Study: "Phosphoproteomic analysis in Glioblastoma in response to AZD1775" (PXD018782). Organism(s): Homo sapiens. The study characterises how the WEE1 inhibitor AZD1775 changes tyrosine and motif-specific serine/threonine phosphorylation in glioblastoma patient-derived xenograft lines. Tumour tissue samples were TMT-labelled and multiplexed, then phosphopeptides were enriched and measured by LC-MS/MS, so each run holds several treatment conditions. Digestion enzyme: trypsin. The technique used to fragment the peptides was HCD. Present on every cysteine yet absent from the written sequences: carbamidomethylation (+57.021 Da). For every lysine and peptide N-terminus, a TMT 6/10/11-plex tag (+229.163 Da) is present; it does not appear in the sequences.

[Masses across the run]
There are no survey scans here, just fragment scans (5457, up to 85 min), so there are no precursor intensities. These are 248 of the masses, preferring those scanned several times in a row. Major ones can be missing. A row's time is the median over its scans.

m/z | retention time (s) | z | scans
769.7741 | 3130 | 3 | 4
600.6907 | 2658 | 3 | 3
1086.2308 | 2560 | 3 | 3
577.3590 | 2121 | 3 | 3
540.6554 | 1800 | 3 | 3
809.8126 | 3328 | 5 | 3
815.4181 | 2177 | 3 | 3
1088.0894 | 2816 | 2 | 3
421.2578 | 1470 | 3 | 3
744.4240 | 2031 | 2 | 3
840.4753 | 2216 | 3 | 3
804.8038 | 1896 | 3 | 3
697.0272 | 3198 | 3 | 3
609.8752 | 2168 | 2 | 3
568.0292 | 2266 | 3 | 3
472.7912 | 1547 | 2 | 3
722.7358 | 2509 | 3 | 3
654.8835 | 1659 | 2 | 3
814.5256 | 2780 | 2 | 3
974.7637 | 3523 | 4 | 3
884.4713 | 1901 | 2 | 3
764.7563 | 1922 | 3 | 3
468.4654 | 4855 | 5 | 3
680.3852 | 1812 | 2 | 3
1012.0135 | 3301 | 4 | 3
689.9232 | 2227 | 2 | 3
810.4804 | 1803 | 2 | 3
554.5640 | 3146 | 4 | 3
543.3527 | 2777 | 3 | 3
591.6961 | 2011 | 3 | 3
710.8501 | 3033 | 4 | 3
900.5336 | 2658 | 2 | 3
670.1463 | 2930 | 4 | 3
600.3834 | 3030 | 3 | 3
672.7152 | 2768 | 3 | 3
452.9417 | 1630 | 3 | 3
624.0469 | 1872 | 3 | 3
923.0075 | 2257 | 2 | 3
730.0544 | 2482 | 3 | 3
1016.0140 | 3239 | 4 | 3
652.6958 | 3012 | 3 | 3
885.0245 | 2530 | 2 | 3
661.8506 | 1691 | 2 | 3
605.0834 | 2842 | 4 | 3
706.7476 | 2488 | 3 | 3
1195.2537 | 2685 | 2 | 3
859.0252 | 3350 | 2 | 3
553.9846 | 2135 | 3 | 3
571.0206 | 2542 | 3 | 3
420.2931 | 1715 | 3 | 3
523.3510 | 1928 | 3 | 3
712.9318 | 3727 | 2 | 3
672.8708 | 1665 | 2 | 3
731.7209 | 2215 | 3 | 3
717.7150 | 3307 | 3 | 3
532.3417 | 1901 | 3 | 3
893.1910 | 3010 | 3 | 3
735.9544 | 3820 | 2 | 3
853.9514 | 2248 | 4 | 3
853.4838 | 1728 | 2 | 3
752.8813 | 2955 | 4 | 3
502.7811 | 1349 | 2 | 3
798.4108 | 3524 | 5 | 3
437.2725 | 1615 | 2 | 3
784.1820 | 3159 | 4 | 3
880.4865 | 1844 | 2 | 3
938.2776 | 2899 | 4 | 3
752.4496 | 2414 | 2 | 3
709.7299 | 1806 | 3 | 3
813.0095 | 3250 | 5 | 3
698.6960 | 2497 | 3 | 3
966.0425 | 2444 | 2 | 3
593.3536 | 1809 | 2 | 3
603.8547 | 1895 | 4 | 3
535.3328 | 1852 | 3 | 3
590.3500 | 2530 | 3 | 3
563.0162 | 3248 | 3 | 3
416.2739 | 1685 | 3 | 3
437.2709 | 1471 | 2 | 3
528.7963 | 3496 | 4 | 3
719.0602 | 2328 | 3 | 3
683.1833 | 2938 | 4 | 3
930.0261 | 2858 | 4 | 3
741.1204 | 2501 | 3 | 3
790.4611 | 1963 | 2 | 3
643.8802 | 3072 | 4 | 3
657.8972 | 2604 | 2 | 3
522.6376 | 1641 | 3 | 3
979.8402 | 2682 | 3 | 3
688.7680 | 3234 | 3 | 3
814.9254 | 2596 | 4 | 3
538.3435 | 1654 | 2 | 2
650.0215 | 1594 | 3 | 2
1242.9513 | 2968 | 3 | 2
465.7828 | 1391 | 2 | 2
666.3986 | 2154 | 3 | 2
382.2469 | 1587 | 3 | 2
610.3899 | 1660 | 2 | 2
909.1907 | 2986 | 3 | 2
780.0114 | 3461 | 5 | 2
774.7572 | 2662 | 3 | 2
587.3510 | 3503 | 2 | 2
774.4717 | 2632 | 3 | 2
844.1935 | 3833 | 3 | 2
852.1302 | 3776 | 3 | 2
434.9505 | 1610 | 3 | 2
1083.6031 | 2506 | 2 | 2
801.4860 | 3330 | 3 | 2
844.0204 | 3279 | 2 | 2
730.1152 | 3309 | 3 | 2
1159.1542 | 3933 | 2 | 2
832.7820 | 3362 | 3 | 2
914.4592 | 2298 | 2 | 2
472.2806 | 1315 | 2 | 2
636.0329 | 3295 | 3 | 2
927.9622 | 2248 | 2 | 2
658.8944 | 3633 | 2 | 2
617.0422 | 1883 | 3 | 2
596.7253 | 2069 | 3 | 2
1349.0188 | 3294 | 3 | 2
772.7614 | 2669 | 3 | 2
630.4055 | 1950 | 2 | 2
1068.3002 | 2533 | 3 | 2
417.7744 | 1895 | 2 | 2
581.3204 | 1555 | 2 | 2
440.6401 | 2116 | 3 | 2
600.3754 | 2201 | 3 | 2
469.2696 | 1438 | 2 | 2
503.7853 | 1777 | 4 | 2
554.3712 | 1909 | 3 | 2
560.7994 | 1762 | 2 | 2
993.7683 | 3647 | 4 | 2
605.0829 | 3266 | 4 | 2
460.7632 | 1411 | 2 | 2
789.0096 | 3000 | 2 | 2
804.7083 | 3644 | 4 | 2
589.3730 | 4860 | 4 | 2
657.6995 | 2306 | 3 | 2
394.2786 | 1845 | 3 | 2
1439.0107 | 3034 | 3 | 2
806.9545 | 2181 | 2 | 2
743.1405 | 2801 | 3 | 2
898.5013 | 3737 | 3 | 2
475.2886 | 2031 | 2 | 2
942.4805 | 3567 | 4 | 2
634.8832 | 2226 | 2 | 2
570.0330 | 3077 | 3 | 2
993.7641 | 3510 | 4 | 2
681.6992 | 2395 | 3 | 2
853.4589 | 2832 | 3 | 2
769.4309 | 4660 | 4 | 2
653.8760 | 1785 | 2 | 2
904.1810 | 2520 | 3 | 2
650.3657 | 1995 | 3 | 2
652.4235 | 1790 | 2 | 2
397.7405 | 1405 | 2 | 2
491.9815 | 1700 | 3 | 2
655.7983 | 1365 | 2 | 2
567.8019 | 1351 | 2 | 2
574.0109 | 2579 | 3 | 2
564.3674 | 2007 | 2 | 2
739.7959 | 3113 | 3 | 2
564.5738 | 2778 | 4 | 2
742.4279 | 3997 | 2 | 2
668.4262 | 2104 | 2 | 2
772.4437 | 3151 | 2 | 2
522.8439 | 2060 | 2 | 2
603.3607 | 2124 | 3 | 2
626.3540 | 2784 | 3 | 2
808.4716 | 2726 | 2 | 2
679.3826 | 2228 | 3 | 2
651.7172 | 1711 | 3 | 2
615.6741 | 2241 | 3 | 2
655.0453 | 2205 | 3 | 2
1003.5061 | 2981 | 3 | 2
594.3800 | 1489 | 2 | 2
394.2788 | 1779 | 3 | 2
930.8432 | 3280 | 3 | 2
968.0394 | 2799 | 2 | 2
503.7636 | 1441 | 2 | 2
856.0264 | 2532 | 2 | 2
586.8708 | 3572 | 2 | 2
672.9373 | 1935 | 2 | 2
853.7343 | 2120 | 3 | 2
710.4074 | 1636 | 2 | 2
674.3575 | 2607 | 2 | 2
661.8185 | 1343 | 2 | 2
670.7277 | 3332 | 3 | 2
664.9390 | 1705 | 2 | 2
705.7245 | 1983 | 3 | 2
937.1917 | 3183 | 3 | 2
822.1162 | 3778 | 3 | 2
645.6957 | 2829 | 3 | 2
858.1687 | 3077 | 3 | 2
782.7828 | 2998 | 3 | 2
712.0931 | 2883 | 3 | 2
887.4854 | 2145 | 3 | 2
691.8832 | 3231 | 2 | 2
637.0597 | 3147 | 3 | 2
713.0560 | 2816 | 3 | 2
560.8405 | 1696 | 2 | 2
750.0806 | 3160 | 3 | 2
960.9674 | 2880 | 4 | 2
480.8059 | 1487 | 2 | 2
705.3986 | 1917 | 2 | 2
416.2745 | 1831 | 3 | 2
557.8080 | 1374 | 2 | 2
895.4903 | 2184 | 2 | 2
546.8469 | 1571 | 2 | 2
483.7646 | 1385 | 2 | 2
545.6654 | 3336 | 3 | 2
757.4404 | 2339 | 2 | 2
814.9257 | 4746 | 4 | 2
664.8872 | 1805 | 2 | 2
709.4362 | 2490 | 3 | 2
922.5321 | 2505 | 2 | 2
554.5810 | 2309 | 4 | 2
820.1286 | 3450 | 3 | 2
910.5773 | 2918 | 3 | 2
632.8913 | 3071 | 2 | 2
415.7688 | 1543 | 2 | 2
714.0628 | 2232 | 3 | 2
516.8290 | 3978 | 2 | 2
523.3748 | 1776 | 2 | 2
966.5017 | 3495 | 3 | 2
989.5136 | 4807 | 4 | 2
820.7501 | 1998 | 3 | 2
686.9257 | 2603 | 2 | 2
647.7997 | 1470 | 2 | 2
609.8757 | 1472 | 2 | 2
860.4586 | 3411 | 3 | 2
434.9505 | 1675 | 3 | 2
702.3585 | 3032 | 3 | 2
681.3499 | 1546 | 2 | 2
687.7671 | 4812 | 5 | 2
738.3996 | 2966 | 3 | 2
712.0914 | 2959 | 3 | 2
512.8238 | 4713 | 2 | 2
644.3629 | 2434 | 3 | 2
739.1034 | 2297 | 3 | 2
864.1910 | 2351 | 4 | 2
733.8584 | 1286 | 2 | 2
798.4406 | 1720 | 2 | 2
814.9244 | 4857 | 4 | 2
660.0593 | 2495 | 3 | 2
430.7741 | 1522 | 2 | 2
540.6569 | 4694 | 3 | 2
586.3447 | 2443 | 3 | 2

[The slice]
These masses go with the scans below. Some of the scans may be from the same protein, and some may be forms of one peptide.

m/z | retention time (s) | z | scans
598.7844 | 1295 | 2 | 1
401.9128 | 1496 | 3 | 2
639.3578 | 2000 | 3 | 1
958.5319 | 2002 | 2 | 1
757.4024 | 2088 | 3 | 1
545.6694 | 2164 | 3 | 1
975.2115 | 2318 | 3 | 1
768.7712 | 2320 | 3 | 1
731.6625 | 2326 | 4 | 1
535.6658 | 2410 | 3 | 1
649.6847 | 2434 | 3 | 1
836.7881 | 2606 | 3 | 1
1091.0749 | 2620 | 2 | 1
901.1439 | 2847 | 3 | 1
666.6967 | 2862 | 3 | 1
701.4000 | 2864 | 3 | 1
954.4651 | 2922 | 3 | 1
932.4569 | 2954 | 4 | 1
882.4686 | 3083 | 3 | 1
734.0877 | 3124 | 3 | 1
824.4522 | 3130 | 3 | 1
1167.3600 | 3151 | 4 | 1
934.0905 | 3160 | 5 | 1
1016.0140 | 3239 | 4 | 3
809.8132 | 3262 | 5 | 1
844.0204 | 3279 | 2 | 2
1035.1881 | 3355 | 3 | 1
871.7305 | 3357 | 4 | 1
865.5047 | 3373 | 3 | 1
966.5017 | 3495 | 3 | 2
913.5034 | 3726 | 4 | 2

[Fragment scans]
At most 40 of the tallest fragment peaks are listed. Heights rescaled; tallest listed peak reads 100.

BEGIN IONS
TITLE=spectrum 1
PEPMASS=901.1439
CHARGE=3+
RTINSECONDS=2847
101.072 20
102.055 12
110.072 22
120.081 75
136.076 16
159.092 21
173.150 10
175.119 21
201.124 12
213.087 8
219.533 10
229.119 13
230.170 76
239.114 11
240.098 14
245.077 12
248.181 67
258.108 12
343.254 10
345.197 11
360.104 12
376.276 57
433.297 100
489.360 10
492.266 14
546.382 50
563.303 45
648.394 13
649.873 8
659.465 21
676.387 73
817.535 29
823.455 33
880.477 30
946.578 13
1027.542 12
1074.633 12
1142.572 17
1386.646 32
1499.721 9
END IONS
Fragment ions: immonium Q at 101.072, immonium E at 102.055, immonium F at 120.081, int(DL-28) at 201.124, int(DL) at 229.119, intact tag at 230.170, int(QE-18) at 240.098, int(DE) at 245.077, int(QE) at 258.108, b1 at 345.197, int(DED) at 360.104, y1 at 376.276, y2 at 433.297, b2 at 492.266, y3 at 546.382, b3 at 563.303, a4 at 648.394, y10-17^2+ at 649.873, y4 at 659.465, b4 at 676.387, y6 at 817.535, b5 at 823.455, b6 at 880.477, y7 at 946.578, b7 at 1027.542, y8 at 1074.633, b8 at 1142.572, b10 at 1386.646, b11 at 1499.721
Assignment: DFAIFGFDEDLQQEGTLLGK 0.99
Source protein: SUN domain-containing protein 2 (SUN2, Q9UH99)

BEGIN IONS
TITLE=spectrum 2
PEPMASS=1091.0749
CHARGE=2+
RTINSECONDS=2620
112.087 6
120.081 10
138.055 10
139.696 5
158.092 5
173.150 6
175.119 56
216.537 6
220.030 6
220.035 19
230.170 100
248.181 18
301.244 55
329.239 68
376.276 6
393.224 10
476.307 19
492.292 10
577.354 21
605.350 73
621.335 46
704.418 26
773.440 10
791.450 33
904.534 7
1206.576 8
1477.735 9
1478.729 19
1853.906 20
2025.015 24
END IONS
Fragment ions: immonium R-17 at 112.087, immonium F at 120.081, y1-17 at 158.092, y1 at 175.119, intact tag at 230.170, a1 at 301.244, b1 at 329.239, y3 at 393.224, b2 at 476.307, y4 at 492.292, a3 at 577.354, b3 at 605.350, y5 at 621.335, b4 at 704.418, b5-18 at 773.440, b5 at 791.450, b6 at 904.534, y10 at 1206.576, y13 at 1477.735
Assignment: VFEVSLADLQNDEVAFR 0.99
Source protein: Small ribosomal subunit protein eS1 (RPS3A, P61247)

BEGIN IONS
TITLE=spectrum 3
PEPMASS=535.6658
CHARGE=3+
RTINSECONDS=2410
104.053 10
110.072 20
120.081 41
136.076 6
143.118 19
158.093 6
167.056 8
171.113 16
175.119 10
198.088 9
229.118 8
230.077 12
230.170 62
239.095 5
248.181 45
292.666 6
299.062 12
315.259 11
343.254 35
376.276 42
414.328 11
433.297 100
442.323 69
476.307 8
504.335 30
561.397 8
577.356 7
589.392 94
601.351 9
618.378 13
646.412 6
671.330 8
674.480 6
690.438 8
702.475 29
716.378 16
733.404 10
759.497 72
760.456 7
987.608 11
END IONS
Fragment ions: immonium F at 120.081, int(LG-28) at 143.118, int(LG) at 171.113, int(LD) at 229.118, int(DN) at 230.077, intact tag at 230.170, a1 at 315.259, b1 at 343.254, y1 at 376.276, a2 at 414.328, y2 at 433.297, b2 at 442.323, y3 at 504.335, a3 at 561.397, b3 at 589.392, y4-17 at 601.351, y4 at 618.378, a4 at 674.480, b4 at 702.475, y5-17 at 716.378, y5 at 733.404, b5 at 759.497, b7 at 987.608
Assignment: LVFLGLDNAGK 0.99
Source protein: Small COPII coat GTPase SAR1A (SAR1A, Q9NR31) (or a close relative)

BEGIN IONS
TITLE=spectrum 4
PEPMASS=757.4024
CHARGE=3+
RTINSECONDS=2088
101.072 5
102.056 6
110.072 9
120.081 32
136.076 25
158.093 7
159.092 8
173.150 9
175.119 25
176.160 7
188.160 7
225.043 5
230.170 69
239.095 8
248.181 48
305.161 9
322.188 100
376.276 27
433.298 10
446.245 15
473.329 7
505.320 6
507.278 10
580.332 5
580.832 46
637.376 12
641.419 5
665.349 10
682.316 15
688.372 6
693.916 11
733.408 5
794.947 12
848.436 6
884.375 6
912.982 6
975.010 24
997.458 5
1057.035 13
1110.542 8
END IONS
Fragment ions: immonium E at 102.056, immonium F at 120.081, y1-17 at 158.093, y1 at 175.119, intact tag at 230.170, y2-17 at 305.161, y2 at 322.188, b2 at 446.245, b6^2+ at 580.832, b7^2+ at 637.376, y6 at 682.316, b4 at 688.372, b8^2+ at 693.916, b10^2+ at 794.947, y8 at 884.375, y14^2+ at 912.982, b14^2+ at 975.010, y9 at 997.458, y10 at 1110.542
Assignment: TDLEKDIISDTSGDFR 0.99
Source protein: Annexin A2 (ANXA2, P07355) (or a close relative)

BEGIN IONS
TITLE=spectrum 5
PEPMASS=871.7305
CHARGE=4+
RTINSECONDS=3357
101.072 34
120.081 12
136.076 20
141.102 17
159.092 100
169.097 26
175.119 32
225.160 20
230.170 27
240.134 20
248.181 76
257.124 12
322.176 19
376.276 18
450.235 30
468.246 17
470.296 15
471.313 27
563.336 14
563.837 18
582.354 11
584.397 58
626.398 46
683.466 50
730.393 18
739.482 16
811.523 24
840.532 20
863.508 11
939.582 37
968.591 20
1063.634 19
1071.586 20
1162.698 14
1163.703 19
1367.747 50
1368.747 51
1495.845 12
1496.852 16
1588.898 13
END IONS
Fragment ions: immonium Q at 101.072, immonium Y at 136.076, int(PA-28) at 141.102, immonium W at 159.092, int(PA) at 169.097, y1 at 175.119, intact tag at 230.170, int(PAA) at 240.134, int(QQ) at 257.124, b3 at 471.313, b4 at 584.397, y6 at 626.398, b5 at 683.466, y7 at 739.482, b6 at 811.523, y8 at 840.532, b7 at 939.582, y10 at 968.591, y14 at 1367.747, y14 iso1 at 1368.747
Assignment: AAVLVQQWVSYADTELIPAACGATLPALGLR 0.90
Source protein: Valine--tRNA ligase (VARS1, P26640)

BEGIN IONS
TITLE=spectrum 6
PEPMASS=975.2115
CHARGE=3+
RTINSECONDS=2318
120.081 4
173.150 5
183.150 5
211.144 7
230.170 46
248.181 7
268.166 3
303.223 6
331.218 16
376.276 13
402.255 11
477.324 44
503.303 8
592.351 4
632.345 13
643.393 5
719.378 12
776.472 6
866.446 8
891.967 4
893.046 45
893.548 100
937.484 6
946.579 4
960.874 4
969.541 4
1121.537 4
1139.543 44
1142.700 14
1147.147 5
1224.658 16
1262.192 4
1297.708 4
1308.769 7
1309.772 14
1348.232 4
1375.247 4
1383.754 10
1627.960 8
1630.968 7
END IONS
Fragment ions: immonium F at 120.081, int(PI-28) at 183.150, int(PI) at 211.144, intact tag at 230.170, int(PVA) at 268.166, a1 at 303.223, b1 at 331.218, y1 at 376.276, b2 at 402.255, y2 at 477.324, b3 at 503.303, y3 at 592.351, b4 at 632.345, int(PILYR) at 643.393, b5 at 719.378, y5 at 776.472, b6 at 866.446, y14^2+ at 893.046, b7 at 937.484, y7 at 946.579, parent-17^3+ at 969.541, b9-18 at 1121.537, b9 at 1139.543, y9 at 1142.700
Assignment: TATESFASDPILYRPVAVALDTK 0.99
Source protein: Pyruvate kinase PKM (PKM, P14618)

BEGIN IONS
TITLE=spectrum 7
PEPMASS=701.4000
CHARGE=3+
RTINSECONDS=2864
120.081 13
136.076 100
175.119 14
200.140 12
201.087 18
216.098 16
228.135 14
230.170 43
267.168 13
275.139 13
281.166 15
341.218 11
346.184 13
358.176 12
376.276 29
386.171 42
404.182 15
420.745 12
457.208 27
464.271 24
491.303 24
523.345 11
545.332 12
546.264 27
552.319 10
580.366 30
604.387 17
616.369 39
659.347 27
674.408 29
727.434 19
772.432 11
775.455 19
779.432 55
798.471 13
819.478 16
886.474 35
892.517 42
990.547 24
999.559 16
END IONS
Fragment ions: immonium F at 120.081, y1 at 175.119, intact tag at 230.170, int(NLI) at 341.218, y3 at 346.184, b2 at 464.271, y5 at 546.264, y6 at 659.347, b4 at 674.408, y7 at 772.432, b5 at 775.455, y8 at 886.474, b7 at 990.547, y9 at 999.559
Assignment: FSPLTTNLINLLAENGR 0.99
Source protein: ATP synthase peripheral stalk subunit OSCP, mitochondrial (ATP5PO, P48047)

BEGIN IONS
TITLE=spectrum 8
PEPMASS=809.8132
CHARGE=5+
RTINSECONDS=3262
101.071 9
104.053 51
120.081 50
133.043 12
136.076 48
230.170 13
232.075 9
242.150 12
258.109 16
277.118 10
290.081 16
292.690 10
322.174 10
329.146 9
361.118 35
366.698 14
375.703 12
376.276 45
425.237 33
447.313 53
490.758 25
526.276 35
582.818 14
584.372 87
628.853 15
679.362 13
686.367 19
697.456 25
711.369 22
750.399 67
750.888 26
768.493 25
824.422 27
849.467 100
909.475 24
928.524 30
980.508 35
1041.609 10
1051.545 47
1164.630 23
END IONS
Fragment ions: immonium Q at 101.071, immonium M at 104.053, immonium F at 120.081, immonium C(cam) at 133.043, immonium Y at 136.076, intact tag at 230.170, int(AC) at 232.075, int(LQ) at 242.150, int(QE) at 258.109, int(FE) at 277.118, int(CE) at 290.081, y3^2+ at 292.690, int(QEA) at 329.146, int(EAC) at 361.118, y1 at 376.276, y2 at 447.313, y3 at 584.372, y9^2+ at 628.853, b4 at 679.362, y10^2+ at 686.367, y4 at 697.456, b5 at 750.399, y11^2+ at 750.888, y5 at 768.493, y12^2+ at 824.422, b6 at 849.467, y14^2+ at 909.475, y6 at 928.524, b7 at 980.508, y7 at 1041.609, b8 at 1051.545, b9 at 1164.630
Assignment: FQSSAVMALQEACEAYLVGLFEDTNLCAIHAK 0.99
Source protein: Histone H3.1 (H3C1, P68431)

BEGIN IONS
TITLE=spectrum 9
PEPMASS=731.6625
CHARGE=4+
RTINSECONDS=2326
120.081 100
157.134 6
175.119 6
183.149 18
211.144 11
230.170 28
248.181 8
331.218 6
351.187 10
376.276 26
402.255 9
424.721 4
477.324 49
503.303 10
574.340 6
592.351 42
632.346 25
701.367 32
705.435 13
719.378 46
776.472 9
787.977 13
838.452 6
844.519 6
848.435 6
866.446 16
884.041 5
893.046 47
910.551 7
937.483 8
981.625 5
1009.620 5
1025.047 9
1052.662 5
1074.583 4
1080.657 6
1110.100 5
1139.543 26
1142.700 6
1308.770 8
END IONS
Same neutral mass as scan 6, at another charge and at about the same time. Shared peaks include scan 6's b7, b9, y1, y2, y3, y5, y9 and y14^2+.
Fragment ions: immonium F at 120.081, int(PI-28) at 183.149, int(PI) at 211.144, intact tag at 230.170, b1 at 331.218, y1 at 376.276, b2 at 402.255, y2 at 477.324, b3 at 503.303, y3-18 at 574.340, y3 at 592.351, b4 at 632.346, b5-18 at 701.367, y4 at 705.435, b5 at 719.378, y5 at 776.472, y12^2+ at 787.977, a6 at 838.452, y13^2+ at 844.519, b6-18 at 848.435, b6 at 866.446, y14-18^2+ at 884.041, y14^2+ at 893.046, b7 at 937.483, b17^2+ at 1025.047, b18^2+ at 1074.583, b19^2+ at 1110.100, b9 at 1139.543, y9 at 1142.700
Assignment: TATESFASDPILYRPVAVALDTK 0.99
Source protein: Pyruvate kinase PKM (PKM, P14618)

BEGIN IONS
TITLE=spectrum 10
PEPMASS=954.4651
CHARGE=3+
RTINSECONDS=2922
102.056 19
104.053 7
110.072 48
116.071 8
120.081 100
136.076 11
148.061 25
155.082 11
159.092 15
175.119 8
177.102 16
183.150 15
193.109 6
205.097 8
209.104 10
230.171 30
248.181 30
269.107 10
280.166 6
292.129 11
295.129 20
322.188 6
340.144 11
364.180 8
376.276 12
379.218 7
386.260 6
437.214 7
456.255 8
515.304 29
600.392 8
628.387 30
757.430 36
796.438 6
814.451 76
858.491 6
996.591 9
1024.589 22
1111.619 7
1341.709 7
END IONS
Fragment ions: immonium E at 102.056, immonium M at 104.053, immonium H at 110.072, immonium F at 120.081, y1 at 148.061, int(GP) at 155.082, immonium W at 159.092, int(GF-28) at 177.102, int(GF) at 205.097, int(AH) at 209.104, intact tag at 230.171, int(HM) at 269.107, int(SGF) at 292.129, y2 at 295.129, int(IAH) at 322.188, int(AHM) at 340.144, b2 at 386.260, int(DIAH) at 437.214, b3 at 515.304, a4 at 600.392, b4 at 628.387, b5 at 757.430, b6-18 at 796.438, b6 at 814.451, a8 at 996.591, b8 at 1024.589, b9 at 1111.619, b11 at 1341.709
Assignment: GVEIEGPLSTETNWDIAHMISGFE 0.90
Source protein: Proteasome subunit beta type-4 (PSMB4, P28070)

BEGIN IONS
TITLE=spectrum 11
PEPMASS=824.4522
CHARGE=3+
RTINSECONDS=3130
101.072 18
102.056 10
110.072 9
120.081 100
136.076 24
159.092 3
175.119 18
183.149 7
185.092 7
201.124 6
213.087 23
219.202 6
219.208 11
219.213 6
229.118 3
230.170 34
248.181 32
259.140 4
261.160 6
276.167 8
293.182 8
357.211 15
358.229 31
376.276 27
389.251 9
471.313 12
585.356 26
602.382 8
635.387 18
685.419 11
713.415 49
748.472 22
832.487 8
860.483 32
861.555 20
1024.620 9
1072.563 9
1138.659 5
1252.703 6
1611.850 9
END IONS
Fragment ions: immonium Q at 101.072, immonium F at 120.081, immonium Y at 136.076, y1 at 175.119, int(PD-28) at 185.092, int(PD) at 213.087, intact tag at 230.170, y2-17 at 259.140, int(IF) at 261.160, y2 at 276.167, b1 at 358.229, y3 at 389.251, b2 at 471.313, b3 at 585.356, y5 at 635.387, a4 at 685.419, b4 at 713.415, y6 at 748.472, a5 at 832.487, b5 at 860.483, y7 at 861.555, y8 at 1024.620, b7 at 1072.563, y9 at 1138.659, y10 at 1252.703, y13 at 1611.850
Assignment: QLNQFPDFNNYLIFVLTR 0.99
Source protein: Transportin-2 (TNPO2, O14787)

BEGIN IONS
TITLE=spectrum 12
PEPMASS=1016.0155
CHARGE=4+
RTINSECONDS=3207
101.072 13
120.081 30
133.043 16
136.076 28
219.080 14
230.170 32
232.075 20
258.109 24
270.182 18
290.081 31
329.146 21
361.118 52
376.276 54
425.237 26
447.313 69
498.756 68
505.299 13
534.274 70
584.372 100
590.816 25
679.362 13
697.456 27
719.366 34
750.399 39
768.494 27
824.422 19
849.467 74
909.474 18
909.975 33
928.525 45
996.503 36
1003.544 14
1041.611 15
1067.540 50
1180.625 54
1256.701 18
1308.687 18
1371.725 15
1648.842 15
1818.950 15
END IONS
Against scan 8, the neutral mass is about 16.00 Da heavier. Shared peaks include that scan's y2, y3, y4, y5, y6, y7, y12^2+ and y14^2+. Shifted by that mass: that scan's b7 to 996.503, b8 to 1067.540, b9 to 1180.625.
Fragment ions: immonium Q at 101.072, immonium F at 120.081, immonium C(cam) at 133.043, immonium Y at 136.076, int(M[Oxidation]A) at 219.080, intact tag at 230.170, int(AC) at 232.075, int(QE) at 258.109, int(LVG) at 270.182, int(CE) at 290.081, int(QEA) at 329.146, int(EAC) at 361.118, y1 at 376.276, y2 at 447.313, b2 at 505.299, y3 at 584.372, b4 at 679.362, y4 at 697.456, b5 at 750.399, y5 at 768.494, y12^2+ at 824.422, b6 at 849.467, y14^2+ at 909.474, y14^2+ iso1 at 909.975, y6 at 928.525, b7 at 996.503, b8-64 at 1003.544, y7 at 1041.611, b8 at 1067.540, b9 at 1180.625, y9 at 1256.701, b10 at 1308.687, y10 at 1371.725
Assignment: FQSSAVM[Oxidation]ALQEACEAYLVGLFEDTNLCAIHAK 0.99
Source protein: Histone H3.1 (H3C1, P68431)

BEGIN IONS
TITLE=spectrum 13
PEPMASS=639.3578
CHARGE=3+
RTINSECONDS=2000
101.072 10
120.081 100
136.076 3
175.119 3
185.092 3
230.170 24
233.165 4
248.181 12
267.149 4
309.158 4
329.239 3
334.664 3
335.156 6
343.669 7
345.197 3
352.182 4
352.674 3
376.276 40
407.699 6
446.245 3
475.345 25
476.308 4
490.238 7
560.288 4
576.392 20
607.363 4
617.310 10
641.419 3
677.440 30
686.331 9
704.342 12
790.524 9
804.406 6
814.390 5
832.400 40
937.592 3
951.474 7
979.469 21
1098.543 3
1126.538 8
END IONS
Fragment ions: immonium Q at 101.072, immonium F at 120.081, intact tag at 230.170, b1 at 345.197, y1 at 376.276, b2 at 446.245, y2 at 475.345, b3 at 560.288, y3 at 576.392, b4 at 617.310, y4 at 677.440, b5-18 at 686.331, b5 at 704.342, y5 at 790.524, a6 at 804.406, b6-18 at 814.390, b6 at 832.400, y6 at 937.592, a7 at 951.474, b7 at 979.469, a8 at 1098.543, b8 at 1126.538
Assignment: DTNGSQFFITTVK 0.99
Source protein: Peptidyl-prolyl cis-trans isomerase B (PPIB, P23284)

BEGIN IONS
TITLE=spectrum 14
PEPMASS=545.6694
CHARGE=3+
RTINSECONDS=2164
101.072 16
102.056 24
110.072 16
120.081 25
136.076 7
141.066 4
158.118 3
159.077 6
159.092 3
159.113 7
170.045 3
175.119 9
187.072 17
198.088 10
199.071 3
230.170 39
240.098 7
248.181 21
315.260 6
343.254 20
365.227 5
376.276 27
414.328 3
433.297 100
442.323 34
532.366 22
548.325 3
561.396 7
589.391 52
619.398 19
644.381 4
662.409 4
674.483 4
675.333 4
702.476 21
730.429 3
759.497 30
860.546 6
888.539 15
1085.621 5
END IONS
Fragment ions: immonium Q at 101.072, immonium E at 102.056, immonium F at 120.081, int(GE-28) at 159.077, int(GE) at 187.072, intact tag at 230.170, a1 at 315.260, b1 at 343.254, y5-18^2+ at 365.227, y1 at 376.276, a2 at 414.328, y2 at 433.297, b2 at 442.323, y3 at 532.366, a3 at 561.396, b3 at 589.391, y4 at 619.398, a4 at 674.483, b4 at 702.476, y5-17 at 730.429, b5 at 759.497, a6 at 860.546, b6 at 888.539, b8-18 at 1085.621
Assignment: LVFLGEQSVGK 0.99
Source protein: Ras-related protein Rab-6A (RAB6A, P20340) (or a close relative)

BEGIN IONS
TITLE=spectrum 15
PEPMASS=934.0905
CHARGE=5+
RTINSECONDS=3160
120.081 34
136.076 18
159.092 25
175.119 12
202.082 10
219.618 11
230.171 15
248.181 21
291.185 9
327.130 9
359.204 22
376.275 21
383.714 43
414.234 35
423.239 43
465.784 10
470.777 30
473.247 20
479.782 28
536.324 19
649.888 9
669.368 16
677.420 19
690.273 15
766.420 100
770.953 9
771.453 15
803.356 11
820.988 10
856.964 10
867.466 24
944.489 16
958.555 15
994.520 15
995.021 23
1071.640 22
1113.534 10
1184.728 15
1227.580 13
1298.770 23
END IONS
Fragment ions: immonium F at 120.081, immonium Y at 136.076, y1 at 175.119, int(NS) at 202.082, intact tag at 230.171, b3^2+ at 291.185, int(NPD) at 327.130, y3 at 359.204, y7^2+ at 383.714, b5-18^2+ at 414.234, b5^2+ at 423.239, b6-18^2+ at 470.777, y4 at 473.247, b6^2+ at 479.782, b7^2+ at 536.324, b9^2+ at 649.888, y6 at 669.368, int(PDNSFE) at 690.273, y7 at 766.420, y8 at 867.466, b6 at 958.555, b15^2+ at 994.520, b15^2+ iso1 at 995.021, b7 at 1071.640, y10 at 1113.534, b8 at 1184.728, y11 at 1227.580, b9 at 1298.770
Assignment: THLYTLILNPDNSFEILVDQSVVNSGNLLNDMTPPVNPSR 0.90
Source protein: Calnexin (CANX, P27824)

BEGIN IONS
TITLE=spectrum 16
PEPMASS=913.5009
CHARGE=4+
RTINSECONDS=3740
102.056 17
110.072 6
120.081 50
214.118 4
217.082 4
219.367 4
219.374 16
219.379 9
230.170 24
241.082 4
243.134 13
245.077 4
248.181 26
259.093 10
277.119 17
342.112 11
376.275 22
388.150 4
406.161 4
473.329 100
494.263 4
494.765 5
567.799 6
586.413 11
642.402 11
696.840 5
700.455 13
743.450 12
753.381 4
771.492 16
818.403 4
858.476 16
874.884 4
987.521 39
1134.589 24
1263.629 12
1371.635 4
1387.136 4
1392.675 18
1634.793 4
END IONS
Fragment ions: immonium E at 102.056, immonium F at 120.081, int(NV) at 214.118, int(TD) at 217.082, intact tag at 230.170, int(EE-18) at 241.082, int(EL) at 243.134, int(DE) at 245.077, int(EE) at 259.093, int(EF) at 277.119, y1 at 376.275, int(EFE-18) at 388.150, int(EFE) at 406.161, y2 at 473.329, y3 at 586.413, b4 at 642.402, y4 at 700.455, b5 at 743.450, y5 at 771.492, b6 at 858.476, b7 at 987.521, b8 at 1134.589, b9 at 1263.629, b10 at 1392.675, b12 at 1634.793
Assignment: LEGLTDEFEELEFLSTINVGLTSIANLPK 0.90
Source protein: Acidic leucine-rich nuclear phosphoprotein 32 family member A (ANP32A, P39687)

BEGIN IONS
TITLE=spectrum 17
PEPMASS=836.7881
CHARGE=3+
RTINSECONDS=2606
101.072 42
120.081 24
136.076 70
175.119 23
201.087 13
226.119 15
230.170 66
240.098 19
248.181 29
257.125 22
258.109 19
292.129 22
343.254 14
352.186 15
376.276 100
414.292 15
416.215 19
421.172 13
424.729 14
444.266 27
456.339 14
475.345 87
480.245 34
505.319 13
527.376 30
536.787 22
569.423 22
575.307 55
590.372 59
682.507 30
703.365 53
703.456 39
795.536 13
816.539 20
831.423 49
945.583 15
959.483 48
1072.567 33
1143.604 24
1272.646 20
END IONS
Fragment ions: immonium Q at 101.072, immonium Y at 136.076, int(AE) at 201.087, intact tag at 230.170, int(QE-18) at 240.098, int(QQ) at 257.125, int(QE) at 258.109, int(YQ) at 292.129, y1 at 376.276, int(EYQ) at 421.172, b2 at 444.266, y2 at 475.345, b3 at 575.307, y3 at 590.372, b4 at 703.365, y4 at 703.456, y5 at 816.539, b5 at 831.423, y6 at 945.583, b6 at 959.483, b7 at 1072.567, b8 at 1143.604, b9 at 1272.646
Assignment: DVMQQQLAEYQELLDVK 0.99
Source protein: Lamin-B2 (LMNB2, Q03252)

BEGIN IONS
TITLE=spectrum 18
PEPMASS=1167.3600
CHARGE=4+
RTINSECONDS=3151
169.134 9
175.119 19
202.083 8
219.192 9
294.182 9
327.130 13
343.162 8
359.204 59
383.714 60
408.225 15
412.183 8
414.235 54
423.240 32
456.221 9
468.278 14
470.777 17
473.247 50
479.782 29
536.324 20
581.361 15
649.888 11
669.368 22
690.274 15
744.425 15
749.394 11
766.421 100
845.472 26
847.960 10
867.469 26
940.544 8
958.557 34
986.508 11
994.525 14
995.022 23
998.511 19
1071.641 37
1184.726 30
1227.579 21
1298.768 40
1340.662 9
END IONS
The same neutral mass as scan 15, at another charge and at about the same time. The peaks in common include that scan's y1, y3, y4, y6, y7, y7^2+, y8 and y11.
Fragment ions: y1 at 175.119, int(NS) at 202.083, int(PPV) at 294.182, int(NPD) at 327.130, int(VDQ) at 343.162, y3 at 359.204, y7^2+ at 383.714, int(PPVN) at 408.225, b5-18^2+ at 414.235, b5^2+ at 423.240, y4-17 at 456.221, b2 at 468.278, b6-18^2+ at 470.777, y4 at 473.247, b6^2+ at 479.782, b7^2+ at 536.324, b3 at 581.361, b9^2+ at 649.888, y6 at 669.368, int(PDNSFE) at 690.274, b4 at 744.425, y7-17 at 749.394, y7 at 766.421, b5 at 845.472, b13-17^2+ at 847.960, y8 at 867.469, b6-18 at 940.544, b6 at 958.557, b15^2+ at 994.525, b15^2+ iso1 at 995.022, y9 at 998.511, b7 at 1071.641, b8 at 1184.726, y11 at 1227.579, b9 at 1298.768, y12 at 1340.662
Assignment: THLYTLILNPDNSFEILVDQSVVNSGNLLNDMTPPVNPSR 0.90
Source protein: Calnexin (CANX, P27824)

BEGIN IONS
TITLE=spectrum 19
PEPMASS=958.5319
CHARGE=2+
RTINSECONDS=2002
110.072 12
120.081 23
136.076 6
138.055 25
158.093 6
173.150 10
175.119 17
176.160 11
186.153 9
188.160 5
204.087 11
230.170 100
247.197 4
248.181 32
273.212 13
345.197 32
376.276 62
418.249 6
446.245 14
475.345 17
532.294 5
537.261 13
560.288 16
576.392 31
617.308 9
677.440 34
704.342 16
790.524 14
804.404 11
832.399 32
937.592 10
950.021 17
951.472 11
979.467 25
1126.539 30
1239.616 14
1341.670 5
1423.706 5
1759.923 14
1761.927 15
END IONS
The same neutral mass as scan 13, at another charge and at about the same time. The peaks in common include that scan's b7, b8, y1, y2, y3, y4, y5 and y6.
Fragment ions: immonium F at 120.081, intact tag at 230.170, b1 at 345.197, y1 at 376.276, a2 at 418.249, b2 at 446.245, y2 at 475.345, a3 at 532.294, b3 at 560.288, y3 at 576.392, b4 at 617.308, y4 at 677.440, b5 at 704.342, y5 at 790.524, a6 at 804.404, b6 at 832.399, y6 at 937.592, parent-17^2+ at 950.021, a7 at 951.472, b7 at 979.467, b8 at 1126.539, b9 at 1239.616, b11-18 at 1423.706
Assignment: DTNGSQFFITTVK 0.99
Source protein: Peptidyl-prolyl cis-trans isomerase B (PPIB, P23284)

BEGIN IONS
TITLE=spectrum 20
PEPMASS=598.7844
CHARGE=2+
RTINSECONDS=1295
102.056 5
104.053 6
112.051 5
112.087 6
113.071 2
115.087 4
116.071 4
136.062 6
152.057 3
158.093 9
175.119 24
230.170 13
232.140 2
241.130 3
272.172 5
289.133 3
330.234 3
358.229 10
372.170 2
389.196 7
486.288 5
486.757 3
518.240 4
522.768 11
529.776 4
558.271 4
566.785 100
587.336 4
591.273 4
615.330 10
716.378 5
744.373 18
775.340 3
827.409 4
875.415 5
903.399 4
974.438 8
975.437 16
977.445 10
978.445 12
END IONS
Fragment ions: immonium E at 102.056, immonium M at 104.053, immonium R-17 at 112.087, y1-17 at 158.093, y1 at 175.119, intact tag at 230.170, a1 at 330.234, b1 at 358.229, y3-64 at 389.196, b2 at 486.288, y4-64 at 518.240, parent-64^2+ at 566.785, a3 at 587.336, b3 at 615.330, a4 at 716.378, b4 at 744.373, y6-64 at 775.340, b5 at 875.415
Assignment: QQEEMM[Oxidation]R 0.50; else QQEEM[Oxidation]MR 0.45
Source protein: Non-POU domain-containing octamer-binding protein (NONO, Q15233)

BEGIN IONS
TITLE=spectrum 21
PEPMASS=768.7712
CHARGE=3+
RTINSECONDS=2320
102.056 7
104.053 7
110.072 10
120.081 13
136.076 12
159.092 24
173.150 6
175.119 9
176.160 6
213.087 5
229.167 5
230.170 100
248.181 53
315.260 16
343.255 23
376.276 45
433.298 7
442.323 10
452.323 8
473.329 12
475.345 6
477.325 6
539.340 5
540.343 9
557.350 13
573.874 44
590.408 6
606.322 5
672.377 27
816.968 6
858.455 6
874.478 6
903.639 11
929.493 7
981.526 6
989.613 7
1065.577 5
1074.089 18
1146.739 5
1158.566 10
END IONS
Fragment ions: immonium W at 159.092, intact tag at 230.170, a1 at 315.260, b1 at 343.255, y1 at 376.276, b2 at 442.323, y4^2+ at 452.323, b3-18 at 539.340, b3 at 557.350, y6^2+ at 573.874, b4 at 672.377, y10^2+ at 816.968, b5 at 858.455, y11^2+ at 874.478, y4 at 903.639, b6 at 929.493, y13^2+ at 981.526, y6 at 1146.739, b8 at 1158.566
Assignment: IVDDWANDGWGLKK 0.99
Source protein: Calnexin (CANX, P27824)

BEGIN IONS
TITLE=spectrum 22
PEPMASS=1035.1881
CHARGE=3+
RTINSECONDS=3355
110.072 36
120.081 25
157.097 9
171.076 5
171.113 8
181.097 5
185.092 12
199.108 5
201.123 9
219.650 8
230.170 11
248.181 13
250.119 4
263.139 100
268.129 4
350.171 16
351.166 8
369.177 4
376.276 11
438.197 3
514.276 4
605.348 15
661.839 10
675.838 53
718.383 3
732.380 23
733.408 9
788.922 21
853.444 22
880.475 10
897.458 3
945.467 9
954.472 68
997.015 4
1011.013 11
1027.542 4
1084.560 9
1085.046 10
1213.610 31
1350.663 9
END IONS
Fragment ions: immonium H at 110.072, immonium F at 120.081, int(SP-28) at 157.097, int(PT-28) at 171.113, int(PT-18) at 181.097, int(SP) at 185.092, int(PT) at 199.108, int(SL) at 201.123, intact tag at 230.170, y2 at 263.139, y3 at 350.171, b3 at 605.348, b9^2+ at 675.838, b10^2+ at 732.380, b4 at 733.408, b11^2+ at 788.922, b12^2+ at 853.444, b5 at 880.475, b14-18^2+ at 945.467, b14^2+ at 954.472, b15^2+ at 1011.013, b6 at 1027.542, b7 at 1084.560, b8 at 1213.610, b9 at 1350.663
Assignment: LFDQFFGEHLLESDLFPTSTSLSPF 0.99
Source protein: Alpha-crystallin B chain (CRYAB, P02511)

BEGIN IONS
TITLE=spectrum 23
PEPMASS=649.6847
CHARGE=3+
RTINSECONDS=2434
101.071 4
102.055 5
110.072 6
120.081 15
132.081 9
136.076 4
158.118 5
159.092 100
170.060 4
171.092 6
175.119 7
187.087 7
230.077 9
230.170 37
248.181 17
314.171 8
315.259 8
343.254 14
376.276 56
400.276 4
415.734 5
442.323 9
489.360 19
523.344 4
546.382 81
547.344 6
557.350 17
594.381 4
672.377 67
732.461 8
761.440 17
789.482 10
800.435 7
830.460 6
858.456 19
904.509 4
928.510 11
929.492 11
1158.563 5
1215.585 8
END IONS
Compared with scan 21, this peptide measures about 357.26 Da lighter. Shared peaks include scan 21's b1, b2, b3, b4, b5, b6, b8 and y1. Shifted by that mass: that scan's y4 to 546.382 (y3 here), y6 to 789.482 (y5 here).
Fragment ions: immonium W at 159.092, int(ND) at 230.077, intact tag at 230.170, a1 at 315.259, b1 at 343.254, y1 at 376.276, b2 at 442.323, y2 at 489.360, y3 at 546.382, b3 at 557.350, b4 at 672.377, y4 at 732.461, y5 at 789.482, a5 at 830.460, b5 at 858.456, y6 at 904.509, b6 at 929.492, b8 at 1158.563, b9 at 1215.585
Assignment: IVDDWANDGWGLK 0.99
Source protein: Calnexin (CANX, P27824)

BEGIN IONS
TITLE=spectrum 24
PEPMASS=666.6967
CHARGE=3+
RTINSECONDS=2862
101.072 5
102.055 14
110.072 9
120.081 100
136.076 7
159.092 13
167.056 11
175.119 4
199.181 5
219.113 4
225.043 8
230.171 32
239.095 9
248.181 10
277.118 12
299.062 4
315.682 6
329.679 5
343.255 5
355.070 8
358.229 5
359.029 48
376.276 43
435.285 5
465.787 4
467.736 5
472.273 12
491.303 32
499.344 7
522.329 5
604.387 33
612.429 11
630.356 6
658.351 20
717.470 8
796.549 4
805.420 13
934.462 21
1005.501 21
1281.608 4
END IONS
Fragment ions: immonium Q at 101.072, immonium E at 102.055, immonium F at 120.081, immonium W at 159.092, int(AF) at 219.113, intact tag at 230.171, int(FE) at 277.118, b1 at 358.229, y1 at 376.276, b2 at 472.273, y2 at 491.303, y3 at 604.387, a3 at 630.356, b3 at 658.351, y4 at 717.470, b4 at 805.420, b5 at 934.462, b6 at 1005.501, b8 at 1281.608
Assignment: QNWFEAFEILDK 0.99
Source protein: Probable serine carboxypeptidase CPVL (CPVL, Q9H3G5)

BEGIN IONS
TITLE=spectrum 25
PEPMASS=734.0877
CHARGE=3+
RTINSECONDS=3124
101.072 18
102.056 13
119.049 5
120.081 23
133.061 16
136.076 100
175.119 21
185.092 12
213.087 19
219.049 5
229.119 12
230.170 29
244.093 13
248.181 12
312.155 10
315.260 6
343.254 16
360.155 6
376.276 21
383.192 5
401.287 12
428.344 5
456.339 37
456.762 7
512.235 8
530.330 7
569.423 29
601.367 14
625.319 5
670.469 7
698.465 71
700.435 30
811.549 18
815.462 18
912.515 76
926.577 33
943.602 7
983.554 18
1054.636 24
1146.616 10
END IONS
Fragment ions: immonium Q at 101.072, immonium E at 102.056, immonium Y at 136.076, y1 at 175.119, int(PD-28) at 185.092, int(PD) at 213.087, int(LD) at 229.119, intact tag at 230.170, int(DQ) at 244.093, int(PDV) at 312.155, a1 at 315.260, b1 at 343.254, int(APDV) at 383.192, y3 at 401.287, a2 at 428.344, b2 at 456.339, y8^2+ at 456.762, int(PDVAE) at 512.235, y4 at 530.330, b3 at 569.423, y5 at 601.367, int(PDVAEL) at 625.319, a4 at 670.469, b4 at 698.465, y6 at 700.435, b5 at 811.549, y7 at 815.462, y8 at 912.515, b6 at 926.577, y9 at 983.554, b7 at 1054.636, y10 at 1146.616
Assignment: LLLELDQYAPDVAELIR 0.99
Source protein: GPI-anchor transamidase component PIGU (PIGU, Q9H490)

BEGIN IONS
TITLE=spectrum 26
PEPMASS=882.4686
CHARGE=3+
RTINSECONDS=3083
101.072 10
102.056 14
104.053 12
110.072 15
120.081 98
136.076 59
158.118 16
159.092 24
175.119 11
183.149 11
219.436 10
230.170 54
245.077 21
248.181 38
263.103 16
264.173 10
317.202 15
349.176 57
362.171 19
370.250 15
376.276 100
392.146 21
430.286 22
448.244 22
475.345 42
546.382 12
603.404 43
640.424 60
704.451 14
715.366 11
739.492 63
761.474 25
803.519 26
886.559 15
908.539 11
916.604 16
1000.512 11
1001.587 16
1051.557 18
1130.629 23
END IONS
Fragment ions: immonium E at 102.056, immonium M at 104.053, immonium F at 120.081, intact tag at 230.170, int(DE) at 245.077, int(FD) at 263.103, b1 at 317.202, int(VFD) at 362.171, y1 at 376.276, int(FDE) at 392.146, b2 at 430.286, y2 at 475.345, y3 at 546.382, y4 at 603.404, b4 at 640.424, y5 at 704.451, b5 at 739.492, y6 at 761.474, b6 at 886.559, y7 at 908.539, b7 at 1001.587, b8 at 1130.629
Assignment: SLPIVFDEFVDMDFGTGAVK 0.99
Source protein: Valine--tRNA ligase (VARS1, P26640)

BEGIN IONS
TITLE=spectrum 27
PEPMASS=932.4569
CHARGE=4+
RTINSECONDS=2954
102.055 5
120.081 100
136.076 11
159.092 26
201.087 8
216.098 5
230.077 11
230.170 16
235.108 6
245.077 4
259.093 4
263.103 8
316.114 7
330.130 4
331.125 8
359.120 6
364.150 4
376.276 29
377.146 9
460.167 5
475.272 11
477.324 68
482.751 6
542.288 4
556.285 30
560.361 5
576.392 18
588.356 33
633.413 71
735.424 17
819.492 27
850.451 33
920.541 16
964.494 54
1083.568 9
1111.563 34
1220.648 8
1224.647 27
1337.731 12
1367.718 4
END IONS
Fragment ions: immonium E at 102.055, immonium F at 120.081, immonium Y at 136.076, immonium W at 159.092, int(EA) at 201.087, int(TN) at 216.098, int(DN) at 230.077, intact tag at 230.170, int(AY) at 235.108, int(DE) at 245.077, int(EE) at 259.093, int(FD) at 263.103, int(DEA) at 316.114, int(AEE) at 330.130, int(TND) at 331.125, int(NDE) at 359.120, int(EAY) at 364.150, y1 at 376.276, int(FDN) at 377.146, int(TNDE) at 460.167, b3 at 475.272, y2 at 477.324, a4 at 560.361, y3 at 576.392, b4 at 588.356, y4 at 633.413, b5 at 735.424, y5 at 819.492, b6 at 850.451, y6 at 920.541, b7 at 964.494, a8 at 1083.568, b8 at 1111.563, y9 at 1220.648, b9 at 1224.647, b10 at 1337.731, y10 at 1367.718
Assignment: SGTIFDNFLITNDEAYAEEFGNETWGVTK 0.90
Source protein: Calreticulin (CALR, P27797)

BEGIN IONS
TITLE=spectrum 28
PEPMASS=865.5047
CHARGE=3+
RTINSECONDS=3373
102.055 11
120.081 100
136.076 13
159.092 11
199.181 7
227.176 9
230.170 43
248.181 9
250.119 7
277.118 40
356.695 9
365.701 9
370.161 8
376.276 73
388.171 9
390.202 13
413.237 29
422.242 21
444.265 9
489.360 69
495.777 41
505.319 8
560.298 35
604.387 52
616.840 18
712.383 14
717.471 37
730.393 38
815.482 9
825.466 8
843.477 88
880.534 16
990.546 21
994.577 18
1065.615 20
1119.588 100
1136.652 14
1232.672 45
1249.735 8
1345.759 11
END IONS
Fragment ions: immonium E at 102.055, immonium F at 120.081, immonium Y at 136.076, int(LI-28) at 199.181, int(LI) at 227.176, intact tag at 230.170, int(FE) at 277.118, y1 at 376.276, int(LFE) at 390.202, b2 at 444.265, y2 at 489.360, y3 at 604.387, b5-18 at 712.383, y4 at 717.471, b5 at 730.393, a6 at 815.482, b6-18 at 825.466, b6 at 843.477, y5 at 880.534, b7 at 990.546, y6 at 994.577, y7 at 1065.615, b8 at 1119.588, y8 at 1136.652, b9 at 1232.672, y9 at 1249.735, b10 at 1345.759
Assignment: VDQGTLFELILAANYLDIK 0.99
Source protein: S-phase kinase-associated protein 1 (SKP1, P63208)

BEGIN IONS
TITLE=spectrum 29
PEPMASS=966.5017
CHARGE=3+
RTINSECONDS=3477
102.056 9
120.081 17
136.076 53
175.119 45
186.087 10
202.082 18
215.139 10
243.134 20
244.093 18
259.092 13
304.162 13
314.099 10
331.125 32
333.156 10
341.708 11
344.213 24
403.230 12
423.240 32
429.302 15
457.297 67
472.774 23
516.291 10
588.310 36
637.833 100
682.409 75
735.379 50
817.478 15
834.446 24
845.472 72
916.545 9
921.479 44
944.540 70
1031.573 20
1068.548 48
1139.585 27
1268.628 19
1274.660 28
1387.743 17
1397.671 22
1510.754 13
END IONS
Fragment ions: immonium E at 102.056, immonium F at 120.081, immonium Y at 136.076, y1 at 175.119, int(GQ) at 186.087, int(SN) at 202.082, int(EL-28) at 215.139, int(EL) at 243.134, int(NE) at 244.093, int(EE) at 259.092, y2 at 304.162, int(SNE) at 331.125, int(FGQ) at 333.156, b1 at 344.213, y3 at 403.230, a2 at 429.302, b2 at 457.297, y5 at 588.310, b4 at 682.409, y6 at 735.379, a5 at 817.478, y7 at 834.446, b5 at 845.472, a6 at 916.545, y8 at 921.479, b6 at 944.540, b7 at 1031.573, y9 at 1068.548, y10 at 1139.585, y11 at 1268.628, b9 at 1274.660, b10 at 1387.743, y12 at 1397.671, y13 at 1510.754
Assignment: NLPQYVSNELLEEAFSVFGQVER 0.99
Source protein: Non-POU domain-containing octamer-binding protein (NONO, Q15233)

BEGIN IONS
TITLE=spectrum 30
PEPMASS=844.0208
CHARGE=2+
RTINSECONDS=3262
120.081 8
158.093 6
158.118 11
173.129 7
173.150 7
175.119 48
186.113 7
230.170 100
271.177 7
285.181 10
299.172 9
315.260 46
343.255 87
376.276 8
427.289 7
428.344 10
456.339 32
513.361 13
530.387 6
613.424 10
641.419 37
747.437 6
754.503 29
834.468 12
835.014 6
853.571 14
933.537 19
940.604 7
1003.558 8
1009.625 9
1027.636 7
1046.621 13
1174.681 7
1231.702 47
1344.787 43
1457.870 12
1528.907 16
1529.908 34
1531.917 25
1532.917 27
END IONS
Fragment ions: y1-17 at 158.093, y1 at 175.119, intact tag at 230.170, y2-17 at 271.177, int(IGQ) at 299.172, a1 at 315.260, b1 at 343.255, a2 at 428.344, b2 at 456.339, b3 at 513.361, a4 at 613.424, b4 at 641.419, y7 at 747.437, b5 at 754.503, y8 at 834.468, parent-18^2+ at 835.014, b6 at 853.571, y9 at 933.537, b7 at 940.604, b8-18 at 1009.625, b8 at 1027.636, y10 at 1046.621, y11 at 1174.681, y12 at 1231.702, y13 at 1344.787
Assignment: LIGQIVSSITASLR 0.99
Source protein: Tubulin alpha-1A chain (TUBA1A, Q71U36) (or a close relative)

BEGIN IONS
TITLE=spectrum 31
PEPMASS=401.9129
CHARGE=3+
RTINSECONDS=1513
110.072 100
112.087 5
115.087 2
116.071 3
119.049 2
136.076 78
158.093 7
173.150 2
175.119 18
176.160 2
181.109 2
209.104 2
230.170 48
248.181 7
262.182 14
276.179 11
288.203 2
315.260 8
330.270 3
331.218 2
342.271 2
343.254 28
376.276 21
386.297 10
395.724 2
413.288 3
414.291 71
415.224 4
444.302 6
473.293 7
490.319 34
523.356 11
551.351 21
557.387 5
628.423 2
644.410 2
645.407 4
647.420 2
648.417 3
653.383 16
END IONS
Fragment ions: none
Assignment: unknown

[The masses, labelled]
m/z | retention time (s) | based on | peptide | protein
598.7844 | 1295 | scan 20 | QQEEMM[Oxidation]R (site uncertain) | NONO
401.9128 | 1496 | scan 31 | unassigned | -
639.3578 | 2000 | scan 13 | DTNGSQFFITTVK | PPIB
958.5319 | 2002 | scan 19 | DTNGSQFFITTVK | PPIB
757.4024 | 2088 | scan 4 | TDLEKDIISDTSGDFR | ANXA2 (or a close relative)
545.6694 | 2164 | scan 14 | LVFLGEQSVGK | RAB6A (or a close relative)
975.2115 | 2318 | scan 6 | TATESFASDPILYRPVAVALDTK | PKM
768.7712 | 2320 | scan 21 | IVDDWANDGWGLKK | CANX
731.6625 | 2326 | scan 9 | TATESFASDPILYRPVAVALDTK | PKM
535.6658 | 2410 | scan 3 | LVFLGLDNAGK | SAR1A (or a close relative)
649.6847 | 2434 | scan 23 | IVDDWANDGWGLK | CANX
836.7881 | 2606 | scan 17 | DVMQQQLAEYQELLDVK | LMNB2
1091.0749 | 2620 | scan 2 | VFEVSLADLQNDEVAFR | RPS3A
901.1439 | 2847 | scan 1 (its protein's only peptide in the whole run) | DFAIFGFDEDLQQEGTLLGK | SUN2 (rests on one peptide)
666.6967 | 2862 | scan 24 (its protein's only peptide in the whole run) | QNWFEAFEILDK | CPVL (rests on one peptide)
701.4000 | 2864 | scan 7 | FSPLTTNLINLLAENGR | ATP5PO
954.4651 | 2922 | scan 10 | GVEIEGPLSTETNWDIAHMISGFE | PSMB4
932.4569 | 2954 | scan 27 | SGTIFDNFLITNDEAYAEEFGNETWGVTK | CALR
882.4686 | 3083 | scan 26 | SLPIVFDEFVDMDFGTGAVK | VARS1
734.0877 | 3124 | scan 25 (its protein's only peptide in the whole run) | LLLELDQYAPDVAELIR | PIGU (rests on one peptide)
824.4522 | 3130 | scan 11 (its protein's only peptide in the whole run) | QLNQFPDFNNYLIFVLTR | TNPO2 (rests on one peptide)
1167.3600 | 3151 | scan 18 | THLYTLILNPDNSFEILVDQSVVNSGNLLNDMTPPVNPSR | CANX
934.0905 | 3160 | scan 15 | THLYTLILNPDNSFEILVDQSVVNSGNLLNDMTPPVNPSR | CANX
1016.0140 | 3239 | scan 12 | FQSSAVM[Oxidation]ALQEACEAYLVGLFEDTNLCAIHAK | H3C1
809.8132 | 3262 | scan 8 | FQSSAVMALQEACEAYLVGLFEDTNLCAIHAK | H3C1
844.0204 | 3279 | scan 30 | LIGQIVSSITASLR | TUBA1A (or a close relative)
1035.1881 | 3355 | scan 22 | LFDQFFGEHLLESDLFPTSTSLSPF | CRYAB
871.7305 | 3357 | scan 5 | AAVLVQQWVSYADTELIPAACGATLPALGLR | VARS1
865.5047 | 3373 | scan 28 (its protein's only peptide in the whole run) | VDQGTLFELILAANYLDIK | SKP1 (rests on one peptide)
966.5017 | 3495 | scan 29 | NLPQYVSNELLEEAFSVFGQVER | NONO
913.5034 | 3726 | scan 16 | LEGLTDEFEELEFLSTINVGLTSIANLPK | ANP32A

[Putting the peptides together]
- Scans 5 and 26: 2 peptides of Valine--tRNA ligase (VARS1, P26640). These scans cover residues 92-122 and 572-591 of its 1264 residues.
- Scans 15, 18, 21 and 23: 3 peptides of Calnexin (CANX, P27824). These scans cover residues 235-274 and 446-459 of its 592 residues.
- Scans 20 and 29: 2 peptides of Non-POU domain-containing octamer-binding protein (NONO, Q15233). These scans cover residues 154-176 and 358-364 of its 471 residues.